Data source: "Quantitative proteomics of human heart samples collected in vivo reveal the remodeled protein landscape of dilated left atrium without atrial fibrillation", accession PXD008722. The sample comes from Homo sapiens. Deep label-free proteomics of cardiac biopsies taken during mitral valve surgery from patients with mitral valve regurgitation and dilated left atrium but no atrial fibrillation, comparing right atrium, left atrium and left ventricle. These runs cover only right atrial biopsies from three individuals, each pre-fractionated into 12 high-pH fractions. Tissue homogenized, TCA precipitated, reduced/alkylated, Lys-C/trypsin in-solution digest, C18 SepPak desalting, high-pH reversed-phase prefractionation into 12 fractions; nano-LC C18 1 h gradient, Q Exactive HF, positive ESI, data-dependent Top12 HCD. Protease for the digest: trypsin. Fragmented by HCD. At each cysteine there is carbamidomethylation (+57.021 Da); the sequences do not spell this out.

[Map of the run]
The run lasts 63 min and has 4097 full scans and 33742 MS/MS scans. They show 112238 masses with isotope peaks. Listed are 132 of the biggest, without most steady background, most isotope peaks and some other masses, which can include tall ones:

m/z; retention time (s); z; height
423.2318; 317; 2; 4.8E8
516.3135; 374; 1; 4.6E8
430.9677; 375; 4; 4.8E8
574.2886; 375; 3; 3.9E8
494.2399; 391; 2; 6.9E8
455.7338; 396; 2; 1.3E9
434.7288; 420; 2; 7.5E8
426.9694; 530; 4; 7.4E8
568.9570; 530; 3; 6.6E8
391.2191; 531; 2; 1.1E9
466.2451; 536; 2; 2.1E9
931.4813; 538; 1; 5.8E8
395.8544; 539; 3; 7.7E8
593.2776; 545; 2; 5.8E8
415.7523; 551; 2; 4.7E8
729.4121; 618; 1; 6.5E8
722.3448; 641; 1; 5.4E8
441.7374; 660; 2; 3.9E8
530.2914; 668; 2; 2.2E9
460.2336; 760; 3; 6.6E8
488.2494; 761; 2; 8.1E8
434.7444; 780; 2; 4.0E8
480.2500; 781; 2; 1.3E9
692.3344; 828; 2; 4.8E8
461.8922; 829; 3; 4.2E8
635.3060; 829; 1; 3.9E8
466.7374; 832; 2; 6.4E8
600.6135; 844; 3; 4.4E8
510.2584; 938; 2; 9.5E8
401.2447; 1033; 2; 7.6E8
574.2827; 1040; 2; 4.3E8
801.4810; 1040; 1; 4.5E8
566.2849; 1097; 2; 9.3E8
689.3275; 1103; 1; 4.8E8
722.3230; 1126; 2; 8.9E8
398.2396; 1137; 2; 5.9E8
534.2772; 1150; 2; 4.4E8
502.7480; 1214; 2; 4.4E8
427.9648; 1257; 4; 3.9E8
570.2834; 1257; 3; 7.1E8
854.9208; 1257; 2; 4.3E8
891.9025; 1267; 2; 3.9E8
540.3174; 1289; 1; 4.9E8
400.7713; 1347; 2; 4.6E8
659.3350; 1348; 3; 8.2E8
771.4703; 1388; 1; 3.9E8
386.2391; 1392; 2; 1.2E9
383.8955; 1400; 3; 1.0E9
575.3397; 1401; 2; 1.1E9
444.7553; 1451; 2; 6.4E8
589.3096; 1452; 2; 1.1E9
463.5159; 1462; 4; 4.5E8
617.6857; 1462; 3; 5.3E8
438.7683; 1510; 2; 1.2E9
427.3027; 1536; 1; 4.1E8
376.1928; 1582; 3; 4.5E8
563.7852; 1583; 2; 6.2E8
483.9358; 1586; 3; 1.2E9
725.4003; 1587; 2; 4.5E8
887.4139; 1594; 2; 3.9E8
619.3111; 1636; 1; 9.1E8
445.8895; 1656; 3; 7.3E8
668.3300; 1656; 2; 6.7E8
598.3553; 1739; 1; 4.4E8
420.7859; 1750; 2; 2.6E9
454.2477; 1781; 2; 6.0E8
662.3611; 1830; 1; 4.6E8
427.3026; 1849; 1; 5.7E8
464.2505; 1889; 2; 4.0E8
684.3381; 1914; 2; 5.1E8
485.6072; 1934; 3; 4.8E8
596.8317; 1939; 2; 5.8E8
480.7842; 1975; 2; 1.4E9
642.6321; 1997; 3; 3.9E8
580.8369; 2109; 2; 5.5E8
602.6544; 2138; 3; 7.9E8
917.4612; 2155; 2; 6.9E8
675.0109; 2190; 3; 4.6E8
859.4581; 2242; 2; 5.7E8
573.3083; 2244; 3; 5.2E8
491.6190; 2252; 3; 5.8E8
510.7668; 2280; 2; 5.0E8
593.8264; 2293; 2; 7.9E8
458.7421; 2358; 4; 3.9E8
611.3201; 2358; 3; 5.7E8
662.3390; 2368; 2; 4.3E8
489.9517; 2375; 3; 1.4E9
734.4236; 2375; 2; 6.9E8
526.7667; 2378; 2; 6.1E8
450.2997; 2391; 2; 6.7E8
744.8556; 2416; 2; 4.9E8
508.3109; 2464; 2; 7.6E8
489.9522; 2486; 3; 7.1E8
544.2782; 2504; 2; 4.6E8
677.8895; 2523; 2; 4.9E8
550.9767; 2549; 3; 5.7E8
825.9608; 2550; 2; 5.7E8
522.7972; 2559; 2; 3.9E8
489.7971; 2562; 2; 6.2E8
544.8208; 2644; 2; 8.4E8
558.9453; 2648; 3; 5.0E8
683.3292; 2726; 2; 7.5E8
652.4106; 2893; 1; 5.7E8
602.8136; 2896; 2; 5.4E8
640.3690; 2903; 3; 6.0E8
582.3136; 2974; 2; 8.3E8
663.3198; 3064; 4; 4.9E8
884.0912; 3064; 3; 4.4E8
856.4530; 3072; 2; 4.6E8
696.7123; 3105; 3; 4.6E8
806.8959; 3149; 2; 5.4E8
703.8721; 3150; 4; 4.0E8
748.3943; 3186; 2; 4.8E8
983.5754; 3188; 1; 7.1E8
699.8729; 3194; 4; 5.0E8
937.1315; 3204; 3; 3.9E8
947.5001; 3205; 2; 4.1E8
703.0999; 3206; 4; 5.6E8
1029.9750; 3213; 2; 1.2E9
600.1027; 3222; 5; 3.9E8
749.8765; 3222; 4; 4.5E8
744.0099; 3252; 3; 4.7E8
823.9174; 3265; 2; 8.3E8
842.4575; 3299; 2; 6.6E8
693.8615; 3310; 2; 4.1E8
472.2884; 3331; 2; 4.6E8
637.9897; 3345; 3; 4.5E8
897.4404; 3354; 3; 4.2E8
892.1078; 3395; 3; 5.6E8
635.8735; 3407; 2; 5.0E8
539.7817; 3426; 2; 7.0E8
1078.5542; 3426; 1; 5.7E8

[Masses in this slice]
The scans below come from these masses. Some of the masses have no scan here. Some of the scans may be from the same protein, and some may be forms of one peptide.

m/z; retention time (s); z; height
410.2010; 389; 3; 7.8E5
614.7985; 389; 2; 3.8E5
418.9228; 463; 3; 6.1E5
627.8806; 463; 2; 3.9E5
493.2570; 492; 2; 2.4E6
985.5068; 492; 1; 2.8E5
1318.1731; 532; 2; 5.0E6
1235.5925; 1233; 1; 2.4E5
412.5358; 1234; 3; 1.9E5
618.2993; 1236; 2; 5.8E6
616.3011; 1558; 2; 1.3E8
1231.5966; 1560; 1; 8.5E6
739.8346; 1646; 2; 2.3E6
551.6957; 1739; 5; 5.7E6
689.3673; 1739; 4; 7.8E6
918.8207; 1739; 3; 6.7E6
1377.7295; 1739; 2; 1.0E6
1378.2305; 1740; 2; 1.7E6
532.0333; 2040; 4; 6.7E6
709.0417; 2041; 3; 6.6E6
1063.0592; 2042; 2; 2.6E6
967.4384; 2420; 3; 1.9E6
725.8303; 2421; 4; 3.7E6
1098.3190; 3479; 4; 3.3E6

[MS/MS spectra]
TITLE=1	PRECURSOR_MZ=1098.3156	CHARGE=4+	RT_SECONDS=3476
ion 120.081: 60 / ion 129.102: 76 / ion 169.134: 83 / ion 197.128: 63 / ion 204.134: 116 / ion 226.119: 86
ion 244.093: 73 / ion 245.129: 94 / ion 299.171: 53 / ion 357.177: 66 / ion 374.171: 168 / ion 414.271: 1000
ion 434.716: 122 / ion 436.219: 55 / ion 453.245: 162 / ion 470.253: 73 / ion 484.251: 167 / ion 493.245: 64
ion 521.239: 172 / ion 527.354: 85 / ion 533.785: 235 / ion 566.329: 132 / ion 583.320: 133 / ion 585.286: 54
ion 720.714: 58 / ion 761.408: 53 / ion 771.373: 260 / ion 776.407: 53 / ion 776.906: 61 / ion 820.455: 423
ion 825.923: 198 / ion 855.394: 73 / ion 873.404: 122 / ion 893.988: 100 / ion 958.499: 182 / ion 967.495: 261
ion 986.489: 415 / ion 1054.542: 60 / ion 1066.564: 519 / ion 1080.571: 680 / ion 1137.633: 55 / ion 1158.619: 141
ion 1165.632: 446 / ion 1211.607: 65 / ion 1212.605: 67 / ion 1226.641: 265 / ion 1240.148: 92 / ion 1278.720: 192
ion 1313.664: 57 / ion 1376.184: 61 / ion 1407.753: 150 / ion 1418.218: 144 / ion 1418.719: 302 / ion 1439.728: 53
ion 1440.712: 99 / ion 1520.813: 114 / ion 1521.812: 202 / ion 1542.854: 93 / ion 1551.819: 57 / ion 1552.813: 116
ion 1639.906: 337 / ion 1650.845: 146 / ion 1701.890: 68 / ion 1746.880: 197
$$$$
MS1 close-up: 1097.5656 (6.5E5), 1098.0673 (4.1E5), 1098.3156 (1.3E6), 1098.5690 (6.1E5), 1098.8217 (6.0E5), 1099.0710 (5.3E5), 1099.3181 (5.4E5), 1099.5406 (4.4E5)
Suggested sequence: SAIRDNNPVVVLENELM[Oxidation]YGVPFEFPPEAQSKDFLIPIGK selected as M+1 - high
What each peak is: 120.081 -> imm. F; 129.102 -> y1-H2O; 169.134 -> internal-PV-CO; 197.128 -> internal-PV; 204.134 -> y2; 244.093 -> internal-EN; 245.129 -> internal-PF; 357.177 -> internal-LEN; 374.171 -> internal-PFE; 414.271 -> y4; 434.716 -> b8++; 484.251 -> b9++; 521.239 -> internal-PFEF; 527.354 -> y5; 533.785 -> b10++; 583.320 -> b11++; 720.714 -> y19+++; 761.408 -> b14++; 771.373 -> b7; 820.455 -> y15++; 825.923 -> b15++; 893.988 -> y16++; 967.495 -> b9; 1066.564 -> b10; 1080.571 -> y19++; 1137.633 -> a11; 1158.619 -> y21++; 1165.632 -> b11; 1240.148 -> y22++; 1278.720 -> b12; 1313.664 -> y23++; 1407.753 -> b13; 1521.812 -> b14; 1542.854 -> y14; 1639.906 -> y15; 1650.845 -> b15

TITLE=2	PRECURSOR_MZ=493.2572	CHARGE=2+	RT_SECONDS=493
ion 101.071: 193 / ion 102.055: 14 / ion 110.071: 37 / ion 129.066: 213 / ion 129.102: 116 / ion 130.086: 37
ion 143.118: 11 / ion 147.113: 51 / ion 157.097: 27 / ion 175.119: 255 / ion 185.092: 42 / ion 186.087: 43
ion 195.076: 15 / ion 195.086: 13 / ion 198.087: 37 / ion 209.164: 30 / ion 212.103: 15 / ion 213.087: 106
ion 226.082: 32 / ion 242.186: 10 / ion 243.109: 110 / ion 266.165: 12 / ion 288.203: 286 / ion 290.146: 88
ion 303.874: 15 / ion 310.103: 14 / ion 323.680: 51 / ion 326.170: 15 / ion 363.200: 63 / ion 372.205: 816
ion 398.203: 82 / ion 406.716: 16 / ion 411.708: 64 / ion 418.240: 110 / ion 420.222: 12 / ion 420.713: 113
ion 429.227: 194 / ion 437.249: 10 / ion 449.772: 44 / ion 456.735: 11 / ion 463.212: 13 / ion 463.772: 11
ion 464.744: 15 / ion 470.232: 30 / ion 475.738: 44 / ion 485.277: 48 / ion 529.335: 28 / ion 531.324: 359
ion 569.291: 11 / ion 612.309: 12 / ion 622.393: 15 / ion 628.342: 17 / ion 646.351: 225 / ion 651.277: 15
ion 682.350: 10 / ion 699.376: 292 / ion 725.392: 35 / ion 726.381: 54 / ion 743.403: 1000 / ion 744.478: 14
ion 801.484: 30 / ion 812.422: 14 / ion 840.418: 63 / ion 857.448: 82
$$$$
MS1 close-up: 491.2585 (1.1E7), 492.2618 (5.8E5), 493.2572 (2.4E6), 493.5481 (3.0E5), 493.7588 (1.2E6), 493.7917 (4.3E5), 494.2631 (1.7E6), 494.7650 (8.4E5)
Suggested sequence: GANPDLKDR - very high
What each peak is: 101.071 -> a2; 129.066 -> b2; 175.119 -> y1; 185.092 -> internal-PD-CO; 186.087 -> internal-AN; 212.103 -> internal-NP; 213.087 -> internal-PD; 226.082 -> b3-NH3; 242.186 -> internal-LK; 243.109 -> b3; 266.165 -> y4++; 290.146 -> y2; 323.680 -> y5++; 326.170 -> internal-PDL; 363.200 -> y6-H2O++; 372.205 -> y6++; 418.240 -> y3; 420.222 -> y7-H2O++; 420.713 -> y7-NH3++; 429.227 -> y7++; 464.744 -> y8++; 531.324 -> y4; 569.291 -> internal-PDLKD; 628.342 -> y5-H2O; 646.351 -> y5; 725.392 -> y6-H2O; 726.381 -> y6-NH3; 743.403 -> y6; 840.418 -> y7-NH3; 857.448 -> y7

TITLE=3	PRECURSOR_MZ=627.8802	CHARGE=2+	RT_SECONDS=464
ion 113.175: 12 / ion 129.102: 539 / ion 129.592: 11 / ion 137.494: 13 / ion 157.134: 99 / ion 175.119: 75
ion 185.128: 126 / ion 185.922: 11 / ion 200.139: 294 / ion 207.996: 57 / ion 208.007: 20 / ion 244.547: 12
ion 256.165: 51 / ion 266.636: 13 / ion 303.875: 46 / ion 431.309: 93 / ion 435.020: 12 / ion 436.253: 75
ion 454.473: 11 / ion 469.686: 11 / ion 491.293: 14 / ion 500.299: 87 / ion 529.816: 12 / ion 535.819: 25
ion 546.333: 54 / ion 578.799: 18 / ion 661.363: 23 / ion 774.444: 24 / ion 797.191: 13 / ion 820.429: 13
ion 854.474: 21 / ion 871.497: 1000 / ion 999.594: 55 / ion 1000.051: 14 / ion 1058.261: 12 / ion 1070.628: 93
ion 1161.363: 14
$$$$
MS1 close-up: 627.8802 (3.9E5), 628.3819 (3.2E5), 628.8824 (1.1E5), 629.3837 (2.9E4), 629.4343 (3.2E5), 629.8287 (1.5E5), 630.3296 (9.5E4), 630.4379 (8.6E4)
Suggested sequence: ALAKPLDDKKR - very high
What each peak is: 157.134 -> a2; 175.119 -> y1; 185.128 -> b2; 200.139 -> internal-AK; 256.165 -> b3; 431.309 -> y3; 436.253 -> y7++; 491.293 -> y8-H2O++; 500.299 -> y8++; 535.819 -> y9++; 546.333 -> y4; 661.363 -> y5; 774.444 -> y6; 854.474 -> y7-NH3; 871.497 -> y7; 999.594 -> y8; 1070.628 -> y9

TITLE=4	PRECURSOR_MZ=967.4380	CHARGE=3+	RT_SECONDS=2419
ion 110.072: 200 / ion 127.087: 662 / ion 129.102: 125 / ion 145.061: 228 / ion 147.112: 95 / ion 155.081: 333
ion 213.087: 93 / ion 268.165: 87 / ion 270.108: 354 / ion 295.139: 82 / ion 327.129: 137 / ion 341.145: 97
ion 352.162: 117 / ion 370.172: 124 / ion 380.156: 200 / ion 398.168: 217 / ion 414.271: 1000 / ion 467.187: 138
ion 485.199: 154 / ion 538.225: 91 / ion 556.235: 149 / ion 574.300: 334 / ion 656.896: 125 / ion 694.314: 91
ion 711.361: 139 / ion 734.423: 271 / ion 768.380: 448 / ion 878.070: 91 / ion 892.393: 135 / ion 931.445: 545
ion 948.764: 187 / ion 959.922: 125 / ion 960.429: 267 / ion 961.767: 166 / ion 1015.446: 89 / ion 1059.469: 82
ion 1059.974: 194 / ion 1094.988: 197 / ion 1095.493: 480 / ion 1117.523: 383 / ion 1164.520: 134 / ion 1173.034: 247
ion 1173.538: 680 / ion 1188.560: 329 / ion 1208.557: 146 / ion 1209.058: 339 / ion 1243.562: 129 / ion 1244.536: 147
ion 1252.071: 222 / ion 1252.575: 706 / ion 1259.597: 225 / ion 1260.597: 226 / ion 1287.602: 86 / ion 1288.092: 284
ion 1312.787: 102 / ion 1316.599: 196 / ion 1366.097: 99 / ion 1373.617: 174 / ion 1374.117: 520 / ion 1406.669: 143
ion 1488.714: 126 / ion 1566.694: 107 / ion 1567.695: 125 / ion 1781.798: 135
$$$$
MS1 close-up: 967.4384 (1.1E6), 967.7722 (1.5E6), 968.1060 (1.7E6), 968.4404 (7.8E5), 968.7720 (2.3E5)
Suggested sequence: GPN[Deamidated]GASAGVAAQHSQCFAAWYGHCPGLK - very high
What each peak is: 110.072 -> imm. H; 127.087 -> a2; 129.102 -> y1-H2O; 147.112 -> y1; 155.081 -> b2; 213.087 -> internal-PN[Deamidated]; 268.165 -> internal-PGL; 270.108 -> b3; 327.129 -> b4; 341.145 -> internal-PN[Deamidated]GA; 370.172 -> a5; 380.156 -> b5-H2O; 398.168 -> b5; 414.271 -> y4; 467.187 -> b6-H2O; 485.199 -> b6; 538.225 -> b7-H2O; 556.235 -> b7; 574.300 -> y5; 694.314 -> b9-H2O; 711.361 -> y6; 768.380 -> y7; 892.393 -> b19++; 931.445 -> y8; 959.922 -> y16++; 960.429 -> y16++ 13C; 961.767 -> precursor-NH3+++; 1015.446 -> y17-NH3++; 1059.469 -> y18++; 1059.974 -> y18++ 13C; 1094.988 -> y19++; 1095.493 -> y19++ 13C; 1117.523 -> y9; 1164.520 -> y21-NH3++; 1173.034 -> y21++; 1173.538 -> y21++ 13C; 1188.560 -> y10; 1208.557 -> y22++; 1209.058 -> y22++ 13C; 1243.562 -> y23-NH3++; 1252.071 -> y23++; 1259.597 -> y11; 1260.597 -> y11 13C; 1287.602 -> y24++; 1316.599 -> b15-H2O; 1373.617 -> y26++; 1374.117 -> y26++ 13C; 1406.669 -> y12; 1566.694 -> y13; 1567.695 -> y13 13C; 1781.798 -> y15

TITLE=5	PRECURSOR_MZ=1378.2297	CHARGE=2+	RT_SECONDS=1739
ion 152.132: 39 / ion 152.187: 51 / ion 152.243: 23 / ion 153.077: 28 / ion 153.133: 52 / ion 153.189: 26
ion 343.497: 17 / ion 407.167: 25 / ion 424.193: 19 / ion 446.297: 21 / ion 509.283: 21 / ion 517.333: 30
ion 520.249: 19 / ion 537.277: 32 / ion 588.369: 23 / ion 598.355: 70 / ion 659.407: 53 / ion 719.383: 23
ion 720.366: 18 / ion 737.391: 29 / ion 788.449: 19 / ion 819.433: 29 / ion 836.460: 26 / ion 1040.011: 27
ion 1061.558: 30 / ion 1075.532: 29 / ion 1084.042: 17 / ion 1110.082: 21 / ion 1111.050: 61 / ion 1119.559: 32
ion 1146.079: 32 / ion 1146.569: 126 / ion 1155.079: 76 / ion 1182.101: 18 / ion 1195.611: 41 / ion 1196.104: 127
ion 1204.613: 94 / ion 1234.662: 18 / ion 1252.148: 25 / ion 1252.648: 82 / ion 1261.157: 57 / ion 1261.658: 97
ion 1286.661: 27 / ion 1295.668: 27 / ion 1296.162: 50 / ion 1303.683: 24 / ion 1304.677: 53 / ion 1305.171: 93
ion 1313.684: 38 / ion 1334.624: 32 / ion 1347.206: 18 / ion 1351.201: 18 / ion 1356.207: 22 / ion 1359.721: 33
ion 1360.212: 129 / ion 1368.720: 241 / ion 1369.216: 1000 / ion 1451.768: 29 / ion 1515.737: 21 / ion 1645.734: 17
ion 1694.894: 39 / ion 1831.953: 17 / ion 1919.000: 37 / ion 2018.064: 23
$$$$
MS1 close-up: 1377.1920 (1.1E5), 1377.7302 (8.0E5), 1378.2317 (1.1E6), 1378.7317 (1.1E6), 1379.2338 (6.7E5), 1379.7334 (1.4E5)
Suggested sequence: QGTHITVVSHSRPVGHCLEAAAVLSK selected as M+1 - very high
What each peak is: 407.167 -> b4-NH3; 424.193 -> b4; 446.297 -> y4; 509.283 -> a5; 517.333 -> y5; 520.249 -> b5-NH3; 537.277 -> b5; 588.369 -> y6; 659.407 -> y7; 719.383 -> b7-H2O; 720.366 -> b7-NH3; 737.391 -> b7; 788.449 -> y8; 819.433 -> b8-NH3; 836.460 -> b8; 1040.011 -> b19-NH3++; 1061.558 -> y10; 1075.532 -> b20-NH3++; 1084.042 -> b20++; 1111.050 -> b21-NH3++; 1119.559 -> b21++; 1146.079 -> b22-H2O++; 1146.569 -> b22-NH3++; 1155.079 -> b22++; 1195.611 -> b23-H2O++; 1196.104 -> b23-NH3++; 1204.613 -> b23++; 1234.662 -> y23++; 1252.148 -> b24-H2O++; 1252.648 -> b24-NH3++; 1261.157 -> b24++; 1261.658 -> b24++ 13C; 1286.661 -> b12-NH3; 1295.668 -> b25-H2O++; 1296.162 -> b25-NH3++; 1303.683 -> b12; 1304.677 -> b25++; 1305.171 -> y25-NH3++; 1313.684 -> y25++; 1368.720 -> precursor-H2O++; 1369.216 -> precursor-NH3++; 1451.768 -> y14; 1694.894 -> y16; 1831.953 -> y17; 1919.000 -> y18; 2018.064 -> y19

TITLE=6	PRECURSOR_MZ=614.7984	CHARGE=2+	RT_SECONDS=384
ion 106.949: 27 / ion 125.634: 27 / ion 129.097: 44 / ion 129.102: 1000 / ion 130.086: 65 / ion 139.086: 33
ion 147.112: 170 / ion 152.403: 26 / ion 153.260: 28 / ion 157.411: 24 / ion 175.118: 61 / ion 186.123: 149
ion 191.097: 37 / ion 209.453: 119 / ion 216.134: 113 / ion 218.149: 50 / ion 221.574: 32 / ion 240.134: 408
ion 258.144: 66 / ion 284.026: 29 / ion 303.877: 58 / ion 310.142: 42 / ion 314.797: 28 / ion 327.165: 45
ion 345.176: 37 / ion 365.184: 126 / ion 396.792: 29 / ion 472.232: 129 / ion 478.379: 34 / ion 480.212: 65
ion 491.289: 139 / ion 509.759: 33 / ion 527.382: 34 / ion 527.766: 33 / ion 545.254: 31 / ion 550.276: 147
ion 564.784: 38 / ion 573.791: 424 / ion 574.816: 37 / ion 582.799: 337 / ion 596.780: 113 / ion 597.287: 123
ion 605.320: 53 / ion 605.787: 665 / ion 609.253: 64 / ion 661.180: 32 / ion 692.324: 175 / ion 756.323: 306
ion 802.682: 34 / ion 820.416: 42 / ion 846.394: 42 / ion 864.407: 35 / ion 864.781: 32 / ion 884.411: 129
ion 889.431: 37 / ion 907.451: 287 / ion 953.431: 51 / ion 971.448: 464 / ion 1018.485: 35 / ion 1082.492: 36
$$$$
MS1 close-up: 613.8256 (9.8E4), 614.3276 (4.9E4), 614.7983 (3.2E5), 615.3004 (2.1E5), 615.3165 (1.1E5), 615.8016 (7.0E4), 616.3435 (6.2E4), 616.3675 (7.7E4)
Suggested sequence: EKSKFEDM[Oxidation]AK - very high
What each peak is: 129.102 -> y1-H2O; 130.086 -> y1-NH3; 147.112 -> y1; 216.134 -> internal-KS; 218.149 -> y2; 240.134 -> b2-H2O; 258.144 -> b2; 327.165 -> b3-H2O; 345.176 -> b3; 365.184 -> y3; 480.212 -> y4; 545.254 -> y5-CH4SO; 550.276 -> y9++; 582.799 -> precursor-CH4SO++; 605.787 -> precursor-H2O++; 609.253 -> y5; 692.324 -> y6-CH4SO; 756.323 -> y6; 820.416 -> y7-CH4SO; 846.394 -> b7-H2O; 864.407 -> b7; 884.411 -> y7; 907.451 -> y8-CH4SO; 953.431 -> y8-H2O; 971.448 -> y8; 1018.485 -> b9-CH4SO

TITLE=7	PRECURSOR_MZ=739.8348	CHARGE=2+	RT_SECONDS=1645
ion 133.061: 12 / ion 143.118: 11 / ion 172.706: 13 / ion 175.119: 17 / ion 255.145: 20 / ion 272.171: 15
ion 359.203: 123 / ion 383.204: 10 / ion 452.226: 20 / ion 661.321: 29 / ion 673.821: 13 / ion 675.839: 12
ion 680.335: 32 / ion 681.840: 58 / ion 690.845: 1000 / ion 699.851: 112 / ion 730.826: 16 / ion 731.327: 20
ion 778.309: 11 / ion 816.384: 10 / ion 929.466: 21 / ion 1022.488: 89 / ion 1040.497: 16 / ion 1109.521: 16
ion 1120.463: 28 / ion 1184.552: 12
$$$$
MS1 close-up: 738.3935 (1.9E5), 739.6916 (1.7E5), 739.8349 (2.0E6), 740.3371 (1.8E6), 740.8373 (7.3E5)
Suggested sequence: not identified

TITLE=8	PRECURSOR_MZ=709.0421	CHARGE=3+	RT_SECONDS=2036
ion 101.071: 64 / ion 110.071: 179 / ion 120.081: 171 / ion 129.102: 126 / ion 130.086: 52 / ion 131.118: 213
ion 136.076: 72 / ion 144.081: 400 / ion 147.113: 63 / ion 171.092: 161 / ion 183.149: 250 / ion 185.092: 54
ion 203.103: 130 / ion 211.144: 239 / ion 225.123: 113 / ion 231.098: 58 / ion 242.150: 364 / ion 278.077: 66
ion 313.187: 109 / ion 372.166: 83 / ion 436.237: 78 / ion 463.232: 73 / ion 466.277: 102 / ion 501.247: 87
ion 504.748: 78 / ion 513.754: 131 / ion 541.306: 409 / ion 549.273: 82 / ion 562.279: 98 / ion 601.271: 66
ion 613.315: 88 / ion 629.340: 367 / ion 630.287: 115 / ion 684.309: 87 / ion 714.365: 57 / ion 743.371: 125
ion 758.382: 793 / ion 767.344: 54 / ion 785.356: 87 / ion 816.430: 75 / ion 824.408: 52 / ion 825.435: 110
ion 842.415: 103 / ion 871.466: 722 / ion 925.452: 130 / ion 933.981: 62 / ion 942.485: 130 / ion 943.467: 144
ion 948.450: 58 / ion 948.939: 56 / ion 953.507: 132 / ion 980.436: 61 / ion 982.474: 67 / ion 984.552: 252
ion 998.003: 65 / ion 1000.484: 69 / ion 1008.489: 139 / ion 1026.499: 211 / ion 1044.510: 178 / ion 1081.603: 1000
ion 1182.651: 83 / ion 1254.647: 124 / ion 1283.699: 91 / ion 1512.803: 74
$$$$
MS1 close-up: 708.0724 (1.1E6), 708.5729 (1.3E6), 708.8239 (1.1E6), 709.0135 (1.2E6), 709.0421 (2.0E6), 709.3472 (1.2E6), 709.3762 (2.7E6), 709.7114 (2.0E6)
Suggested sequence: LQAYHTQTTPLIEYYRK - very high
What each peak is: 101.071 -> imm. Q; 110.071 -> imm. H; 129.102 -> y1-H2O; 130.086 -> y1-NH3; 136.076 -> imm. Y; 147.113 -> y1; 183.149 -> internal-PL-CO; 185.092 -> internal-TT-H2O; 203.103 -> internal-TT; 211.144 -> internal-PL; 225.123 -> b2-NH3; 242.150 -> b2; 313.187 -> b3; 372.166 -> internal-AYH; 436.237 -> y6++; 463.232 -> b8-H2O++; 466.277 -> y3; 513.754 -> b9-H2O++; 541.306 -> y8++; 562.279 -> b10-H2O++; 613.315 -> b5; 629.340 -> y4; 758.382 -> y5; 816.430 -> y13-H2O++; 824.408 -> b7-H2O; 825.435 -> y13++; 842.415 -> b7; 871.466 -> y6; 925.452 -> b8-H2O; 942.485 -> y15++; 943.467 -> b8; 984.552 -> y7; 998.003 -> y16-NH3++; 1026.499 -> b9-H2O; 1044.510 -> b9; 1081.603 -> y8; 1182.651 -> y9; 1254.647 -> b11; 1283.699 -> y10; 1512.803 -> y12

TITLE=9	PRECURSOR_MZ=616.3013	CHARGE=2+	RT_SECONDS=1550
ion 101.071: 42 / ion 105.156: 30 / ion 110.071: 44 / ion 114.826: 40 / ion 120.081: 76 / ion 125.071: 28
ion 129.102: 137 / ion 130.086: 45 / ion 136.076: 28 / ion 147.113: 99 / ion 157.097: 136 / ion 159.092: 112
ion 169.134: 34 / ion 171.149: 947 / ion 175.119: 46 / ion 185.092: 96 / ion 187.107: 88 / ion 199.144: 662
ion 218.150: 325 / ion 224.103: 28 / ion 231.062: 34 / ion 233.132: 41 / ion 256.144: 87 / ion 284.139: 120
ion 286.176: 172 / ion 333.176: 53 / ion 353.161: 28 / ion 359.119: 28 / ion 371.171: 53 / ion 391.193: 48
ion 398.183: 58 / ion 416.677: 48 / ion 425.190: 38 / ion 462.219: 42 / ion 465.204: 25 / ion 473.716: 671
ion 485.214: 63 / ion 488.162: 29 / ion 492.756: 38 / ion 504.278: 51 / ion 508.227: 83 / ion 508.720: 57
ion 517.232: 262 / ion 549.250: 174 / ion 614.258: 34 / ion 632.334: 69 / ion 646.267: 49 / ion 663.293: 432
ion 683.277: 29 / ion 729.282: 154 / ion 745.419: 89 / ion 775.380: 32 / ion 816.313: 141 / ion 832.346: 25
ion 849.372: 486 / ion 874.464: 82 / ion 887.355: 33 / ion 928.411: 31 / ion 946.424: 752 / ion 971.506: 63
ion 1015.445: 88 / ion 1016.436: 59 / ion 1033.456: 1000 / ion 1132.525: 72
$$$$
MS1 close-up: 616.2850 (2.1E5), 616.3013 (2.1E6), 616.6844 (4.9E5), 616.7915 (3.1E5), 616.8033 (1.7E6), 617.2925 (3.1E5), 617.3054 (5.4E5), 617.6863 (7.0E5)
Suggested sequence: VVSPWNSEDAK - very high
What each peak is: 129.102 -> y1-H2O; 130.086 -> y1-NH3; 147.113 -> y1; 157.097 -> internal-SP-CO; 159.092 -> imm. W; 171.149 -> a2; 185.092 -> internal-SP; 187.107 -> internal-VS; 199.144 -> b2; 218.150 -> y2; 256.144 -> internal-PW-CO; 284.139 -> internal-PW; 286.176 -> b3; 333.176 -> y3; 353.161 -> internal-SPW-H2O; 371.171 -> internal-SPW; 398.183 -> internal-PWN; 416.677 -> y7-NH3++; 425.190 -> y7++; 462.219 -> y4; 465.204 -> y8-NH3++; 473.716 -> y8++; 485.214 -> internal-SPWN; 508.227 -> y9-H2O++; 508.720 -> y9-NH3++; 517.232 -> y9++; 549.250 -> y5; 614.258 -> internal-PWNSE; 646.267 -> y6-NH3; 663.293 -> y6; 729.282 -> internal-PWNSED; 832.346 -> y7-NH3; 849.372 -> y7; 928.411 -> y8-H2O; 946.424 -> y8; 1015.445 -> y9-H2O; 1016.436 -> y9-NH3; 1033.456 -> y9; 1132.525 -> y10

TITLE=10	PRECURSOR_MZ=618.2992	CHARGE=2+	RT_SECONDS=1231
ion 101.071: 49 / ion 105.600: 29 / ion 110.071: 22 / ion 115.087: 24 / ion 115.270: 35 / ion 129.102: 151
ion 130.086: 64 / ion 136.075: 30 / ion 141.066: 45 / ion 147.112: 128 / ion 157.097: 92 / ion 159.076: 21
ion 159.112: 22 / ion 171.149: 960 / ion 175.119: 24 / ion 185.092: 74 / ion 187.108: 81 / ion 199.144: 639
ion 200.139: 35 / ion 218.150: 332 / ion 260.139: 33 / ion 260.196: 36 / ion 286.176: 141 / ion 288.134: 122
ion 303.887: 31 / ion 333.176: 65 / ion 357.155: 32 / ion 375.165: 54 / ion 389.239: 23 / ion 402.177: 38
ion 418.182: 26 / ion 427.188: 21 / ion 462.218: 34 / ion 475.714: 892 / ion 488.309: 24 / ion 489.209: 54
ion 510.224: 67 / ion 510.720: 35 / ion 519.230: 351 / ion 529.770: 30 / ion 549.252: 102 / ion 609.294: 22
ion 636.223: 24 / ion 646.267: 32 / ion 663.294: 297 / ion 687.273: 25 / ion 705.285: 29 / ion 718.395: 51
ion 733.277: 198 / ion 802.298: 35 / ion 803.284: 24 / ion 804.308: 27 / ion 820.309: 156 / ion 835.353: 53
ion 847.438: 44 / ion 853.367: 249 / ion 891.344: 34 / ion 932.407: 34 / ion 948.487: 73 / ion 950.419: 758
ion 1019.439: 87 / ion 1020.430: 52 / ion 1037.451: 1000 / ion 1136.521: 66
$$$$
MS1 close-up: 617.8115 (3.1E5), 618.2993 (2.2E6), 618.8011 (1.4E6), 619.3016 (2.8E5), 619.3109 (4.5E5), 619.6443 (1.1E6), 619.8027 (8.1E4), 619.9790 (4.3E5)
Against scan 9, the neutral mass is about 4.00 Da heavier. Recurring here: that scan's b2, b3, y1, y2, y3, y4, y5 and y6. Shifted by that mass, divided by the ion's charge: that scan's y7 to 853.367, y7++ to 427.188, y8 to 950.419, y8++ to 475.714, y9 to 1037.451.
Suggested sequence: VVSPW[Trp->Kynurenin]NSEDAK - high
What each peak is: 129.102 -> y1-H2O; 130.086 -> y1-NH3; 147.112 -> y1; 157.097 -> internal-SP-CO; 159.112 -> internal-VS-CO; 171.149 -> a2; 185.092 -> internal-SP; 187.108 -> internal-VS; 199.144 -> b2; 200.139 -> y2-H2O; 218.150 -> y2; 260.139 -> internal-PW[Trp->Kynurenin]-CO; 286.176 -> b3; 288.134 -> internal-PW[Trp->Kynurenin]; 333.176 -> y3; 357.155 -> internal-SPW[Trp->Kynurenin]-H2O; 375.165 -> internal-SPW[Trp->Kynurenin]; 402.177 -> internal-PW[Trp->Kynurenin]N; 418.182 -> y7-H2O++; 427.188 -> y7++; 462.218 -> y4; 475.714 -> y8++; 489.209 -> internal-SPW[Trp->Kynurenin]N; 510.224 -> y9-H2O++; 510.720 -> y9-NH3++; 519.230 -> y9++; 549.252 -> y5; 609.294 -> precursor-H2O++; 646.267 -> y6-NH3; 663.294 -> y6; 733.277 -> internal-PW[Trp->Kynurenin]NSED; 835.353 -> y7-H2O; 853.367 -> y7; 932.407 -> y8-H2O; 950.419 -> y8; 1019.439 -> y9-H2O; 1020.430 -> y9-NH3; 1037.451 -> y9; 1136.521 -> y10

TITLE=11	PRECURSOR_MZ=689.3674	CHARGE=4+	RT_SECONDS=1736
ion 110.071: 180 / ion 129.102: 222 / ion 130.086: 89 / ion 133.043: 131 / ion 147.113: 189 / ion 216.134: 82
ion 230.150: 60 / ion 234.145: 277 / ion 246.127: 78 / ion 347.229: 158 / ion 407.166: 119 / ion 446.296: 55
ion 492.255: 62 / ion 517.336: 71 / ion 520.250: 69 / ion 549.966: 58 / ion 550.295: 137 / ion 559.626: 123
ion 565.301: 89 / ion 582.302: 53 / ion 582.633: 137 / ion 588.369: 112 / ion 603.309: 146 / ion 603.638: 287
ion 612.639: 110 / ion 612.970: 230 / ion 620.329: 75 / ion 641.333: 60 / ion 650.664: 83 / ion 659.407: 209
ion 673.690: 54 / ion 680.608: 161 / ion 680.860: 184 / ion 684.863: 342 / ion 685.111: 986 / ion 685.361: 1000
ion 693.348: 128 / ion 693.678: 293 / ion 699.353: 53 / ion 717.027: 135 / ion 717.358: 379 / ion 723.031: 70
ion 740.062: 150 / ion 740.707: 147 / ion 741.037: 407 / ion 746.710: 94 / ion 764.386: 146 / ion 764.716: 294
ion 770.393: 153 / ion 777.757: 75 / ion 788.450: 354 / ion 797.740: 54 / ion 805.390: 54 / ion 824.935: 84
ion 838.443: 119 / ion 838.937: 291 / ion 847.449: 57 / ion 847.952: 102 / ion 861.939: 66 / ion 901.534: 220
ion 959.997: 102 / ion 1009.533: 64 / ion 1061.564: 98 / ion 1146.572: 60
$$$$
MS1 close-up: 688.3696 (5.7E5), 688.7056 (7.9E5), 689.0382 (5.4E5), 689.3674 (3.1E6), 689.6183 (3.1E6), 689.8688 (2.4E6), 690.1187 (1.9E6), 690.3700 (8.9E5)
Suggested sequence: QGTHITVVSHSRPVGHCLEAAAVLSK - very high
What each peak is: 110.071 -> imm. H; 129.102 -> y1-H2O; 130.086 -> y1-NH3; 133.043 -> imm. C(cam); 147.113 -> y1; 216.134 -> y2-H2O; 234.145 -> y2; 347.229 -> y3; 407.166 -> b4-NH3; 446.296 -> y4; 517.336 -> y5; 520.250 -> b5-NH3; 565.301 -> b16+++; 588.369 -> y6; 659.407 -> y7; 684.863 -> precursor-H2O++++; 685.111 -> precursor-NH3++++; 685.361 -> precursor-NH3++++ 13C; 699.353 -> b19+++; 723.031 -> b20+++; 740.062 -> y21+++; 746.710 -> b21+++; 770.393 -> b22+++; 777.757 -> y22+++; 788.450 -> y8; 838.443 -> b16-H2O++; 838.937 -> b16-NH3++; 847.449 -> b16++; 847.952 -> y16++; 901.534 -> y9; 959.997 -> y18++; 1009.533 -> y19++; 1061.564 -> y10; 1146.572 -> b22-NH3++

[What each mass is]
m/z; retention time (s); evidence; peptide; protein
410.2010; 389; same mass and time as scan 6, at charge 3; EKSKFEDM[Oxidation]AK; HMGB2
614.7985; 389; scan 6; EKSKFEDM[Oxidation]AK; HMGB2
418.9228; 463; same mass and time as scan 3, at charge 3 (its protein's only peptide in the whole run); ALAKPLDDKKR; MMS19 (rests on one peptide)
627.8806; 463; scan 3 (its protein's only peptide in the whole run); ALAKPLDDKKR; MMS19 (rests on one peptide)
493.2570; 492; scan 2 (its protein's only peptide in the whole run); GANPDLKDR; CDKN2C (rests on one peptide)
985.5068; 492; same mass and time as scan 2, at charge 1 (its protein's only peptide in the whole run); GANPDLKDR; CDKN2C (rests on one peptide)
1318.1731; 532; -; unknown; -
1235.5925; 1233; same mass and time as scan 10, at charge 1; VVSPW[Trp->Kynurenin]NSEDAK; PDHB
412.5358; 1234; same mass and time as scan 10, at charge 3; VVSPW[Trp->Kynurenin]NSEDAK; PDHB
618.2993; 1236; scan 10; VVSPW[Trp->Kynurenin]NSEDAK; PDHB
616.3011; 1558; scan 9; VVSPWNSEDAK; PDHB
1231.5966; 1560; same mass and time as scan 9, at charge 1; VVSPWNSEDAK; PDHB
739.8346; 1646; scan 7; unknown; -
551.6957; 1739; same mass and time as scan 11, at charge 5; QGTHITVVSHSRPVGHCLEAAAVLSK; PDHB
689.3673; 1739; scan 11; QGTHITVVSHSRPVGHCLEAAAVLSK; PDHB
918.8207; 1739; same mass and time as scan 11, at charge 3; QGTHITVVSHSRPVGHCLEAAAVLSK; PDHB
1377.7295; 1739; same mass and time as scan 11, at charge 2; QGTHITVVSHSRPVGHCLEAAAVLSK; PDHB
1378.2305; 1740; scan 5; QGTHITVVSHSRPVGHCLEAAAVLSK selected as M+1; PDHB
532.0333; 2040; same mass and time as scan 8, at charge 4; LQAYHTQTTPLIEYYRK; AK2
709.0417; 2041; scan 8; LQAYHTQTTPLIEYYRK; AK2
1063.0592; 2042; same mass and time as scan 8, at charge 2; LQAYHTQTTPLIEYYRK; AK2
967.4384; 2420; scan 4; GPN[Deamidated]GASAGVAAQHSQCFAAWYGHCPGLK; PDHB
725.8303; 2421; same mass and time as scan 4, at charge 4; GPN[Deamidated]GASAGVAAQHSQCFAAWYGHCPGLK; PDHB
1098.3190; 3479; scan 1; SAIRDNNPVVVLENELM[Oxidation]YGVPFEFPPEAQSKDFLIPIGK selected as M+1; PDHB

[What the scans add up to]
- Scans 1, 4, 5, 9, 10 and 11: 4 peptides of Pyruvate dehydrogenase E1 component subunit beta, mitochondrial (PDHB, P11177). These scans cover residues 146-184, 189-227 and 233-258 of its 359 residues.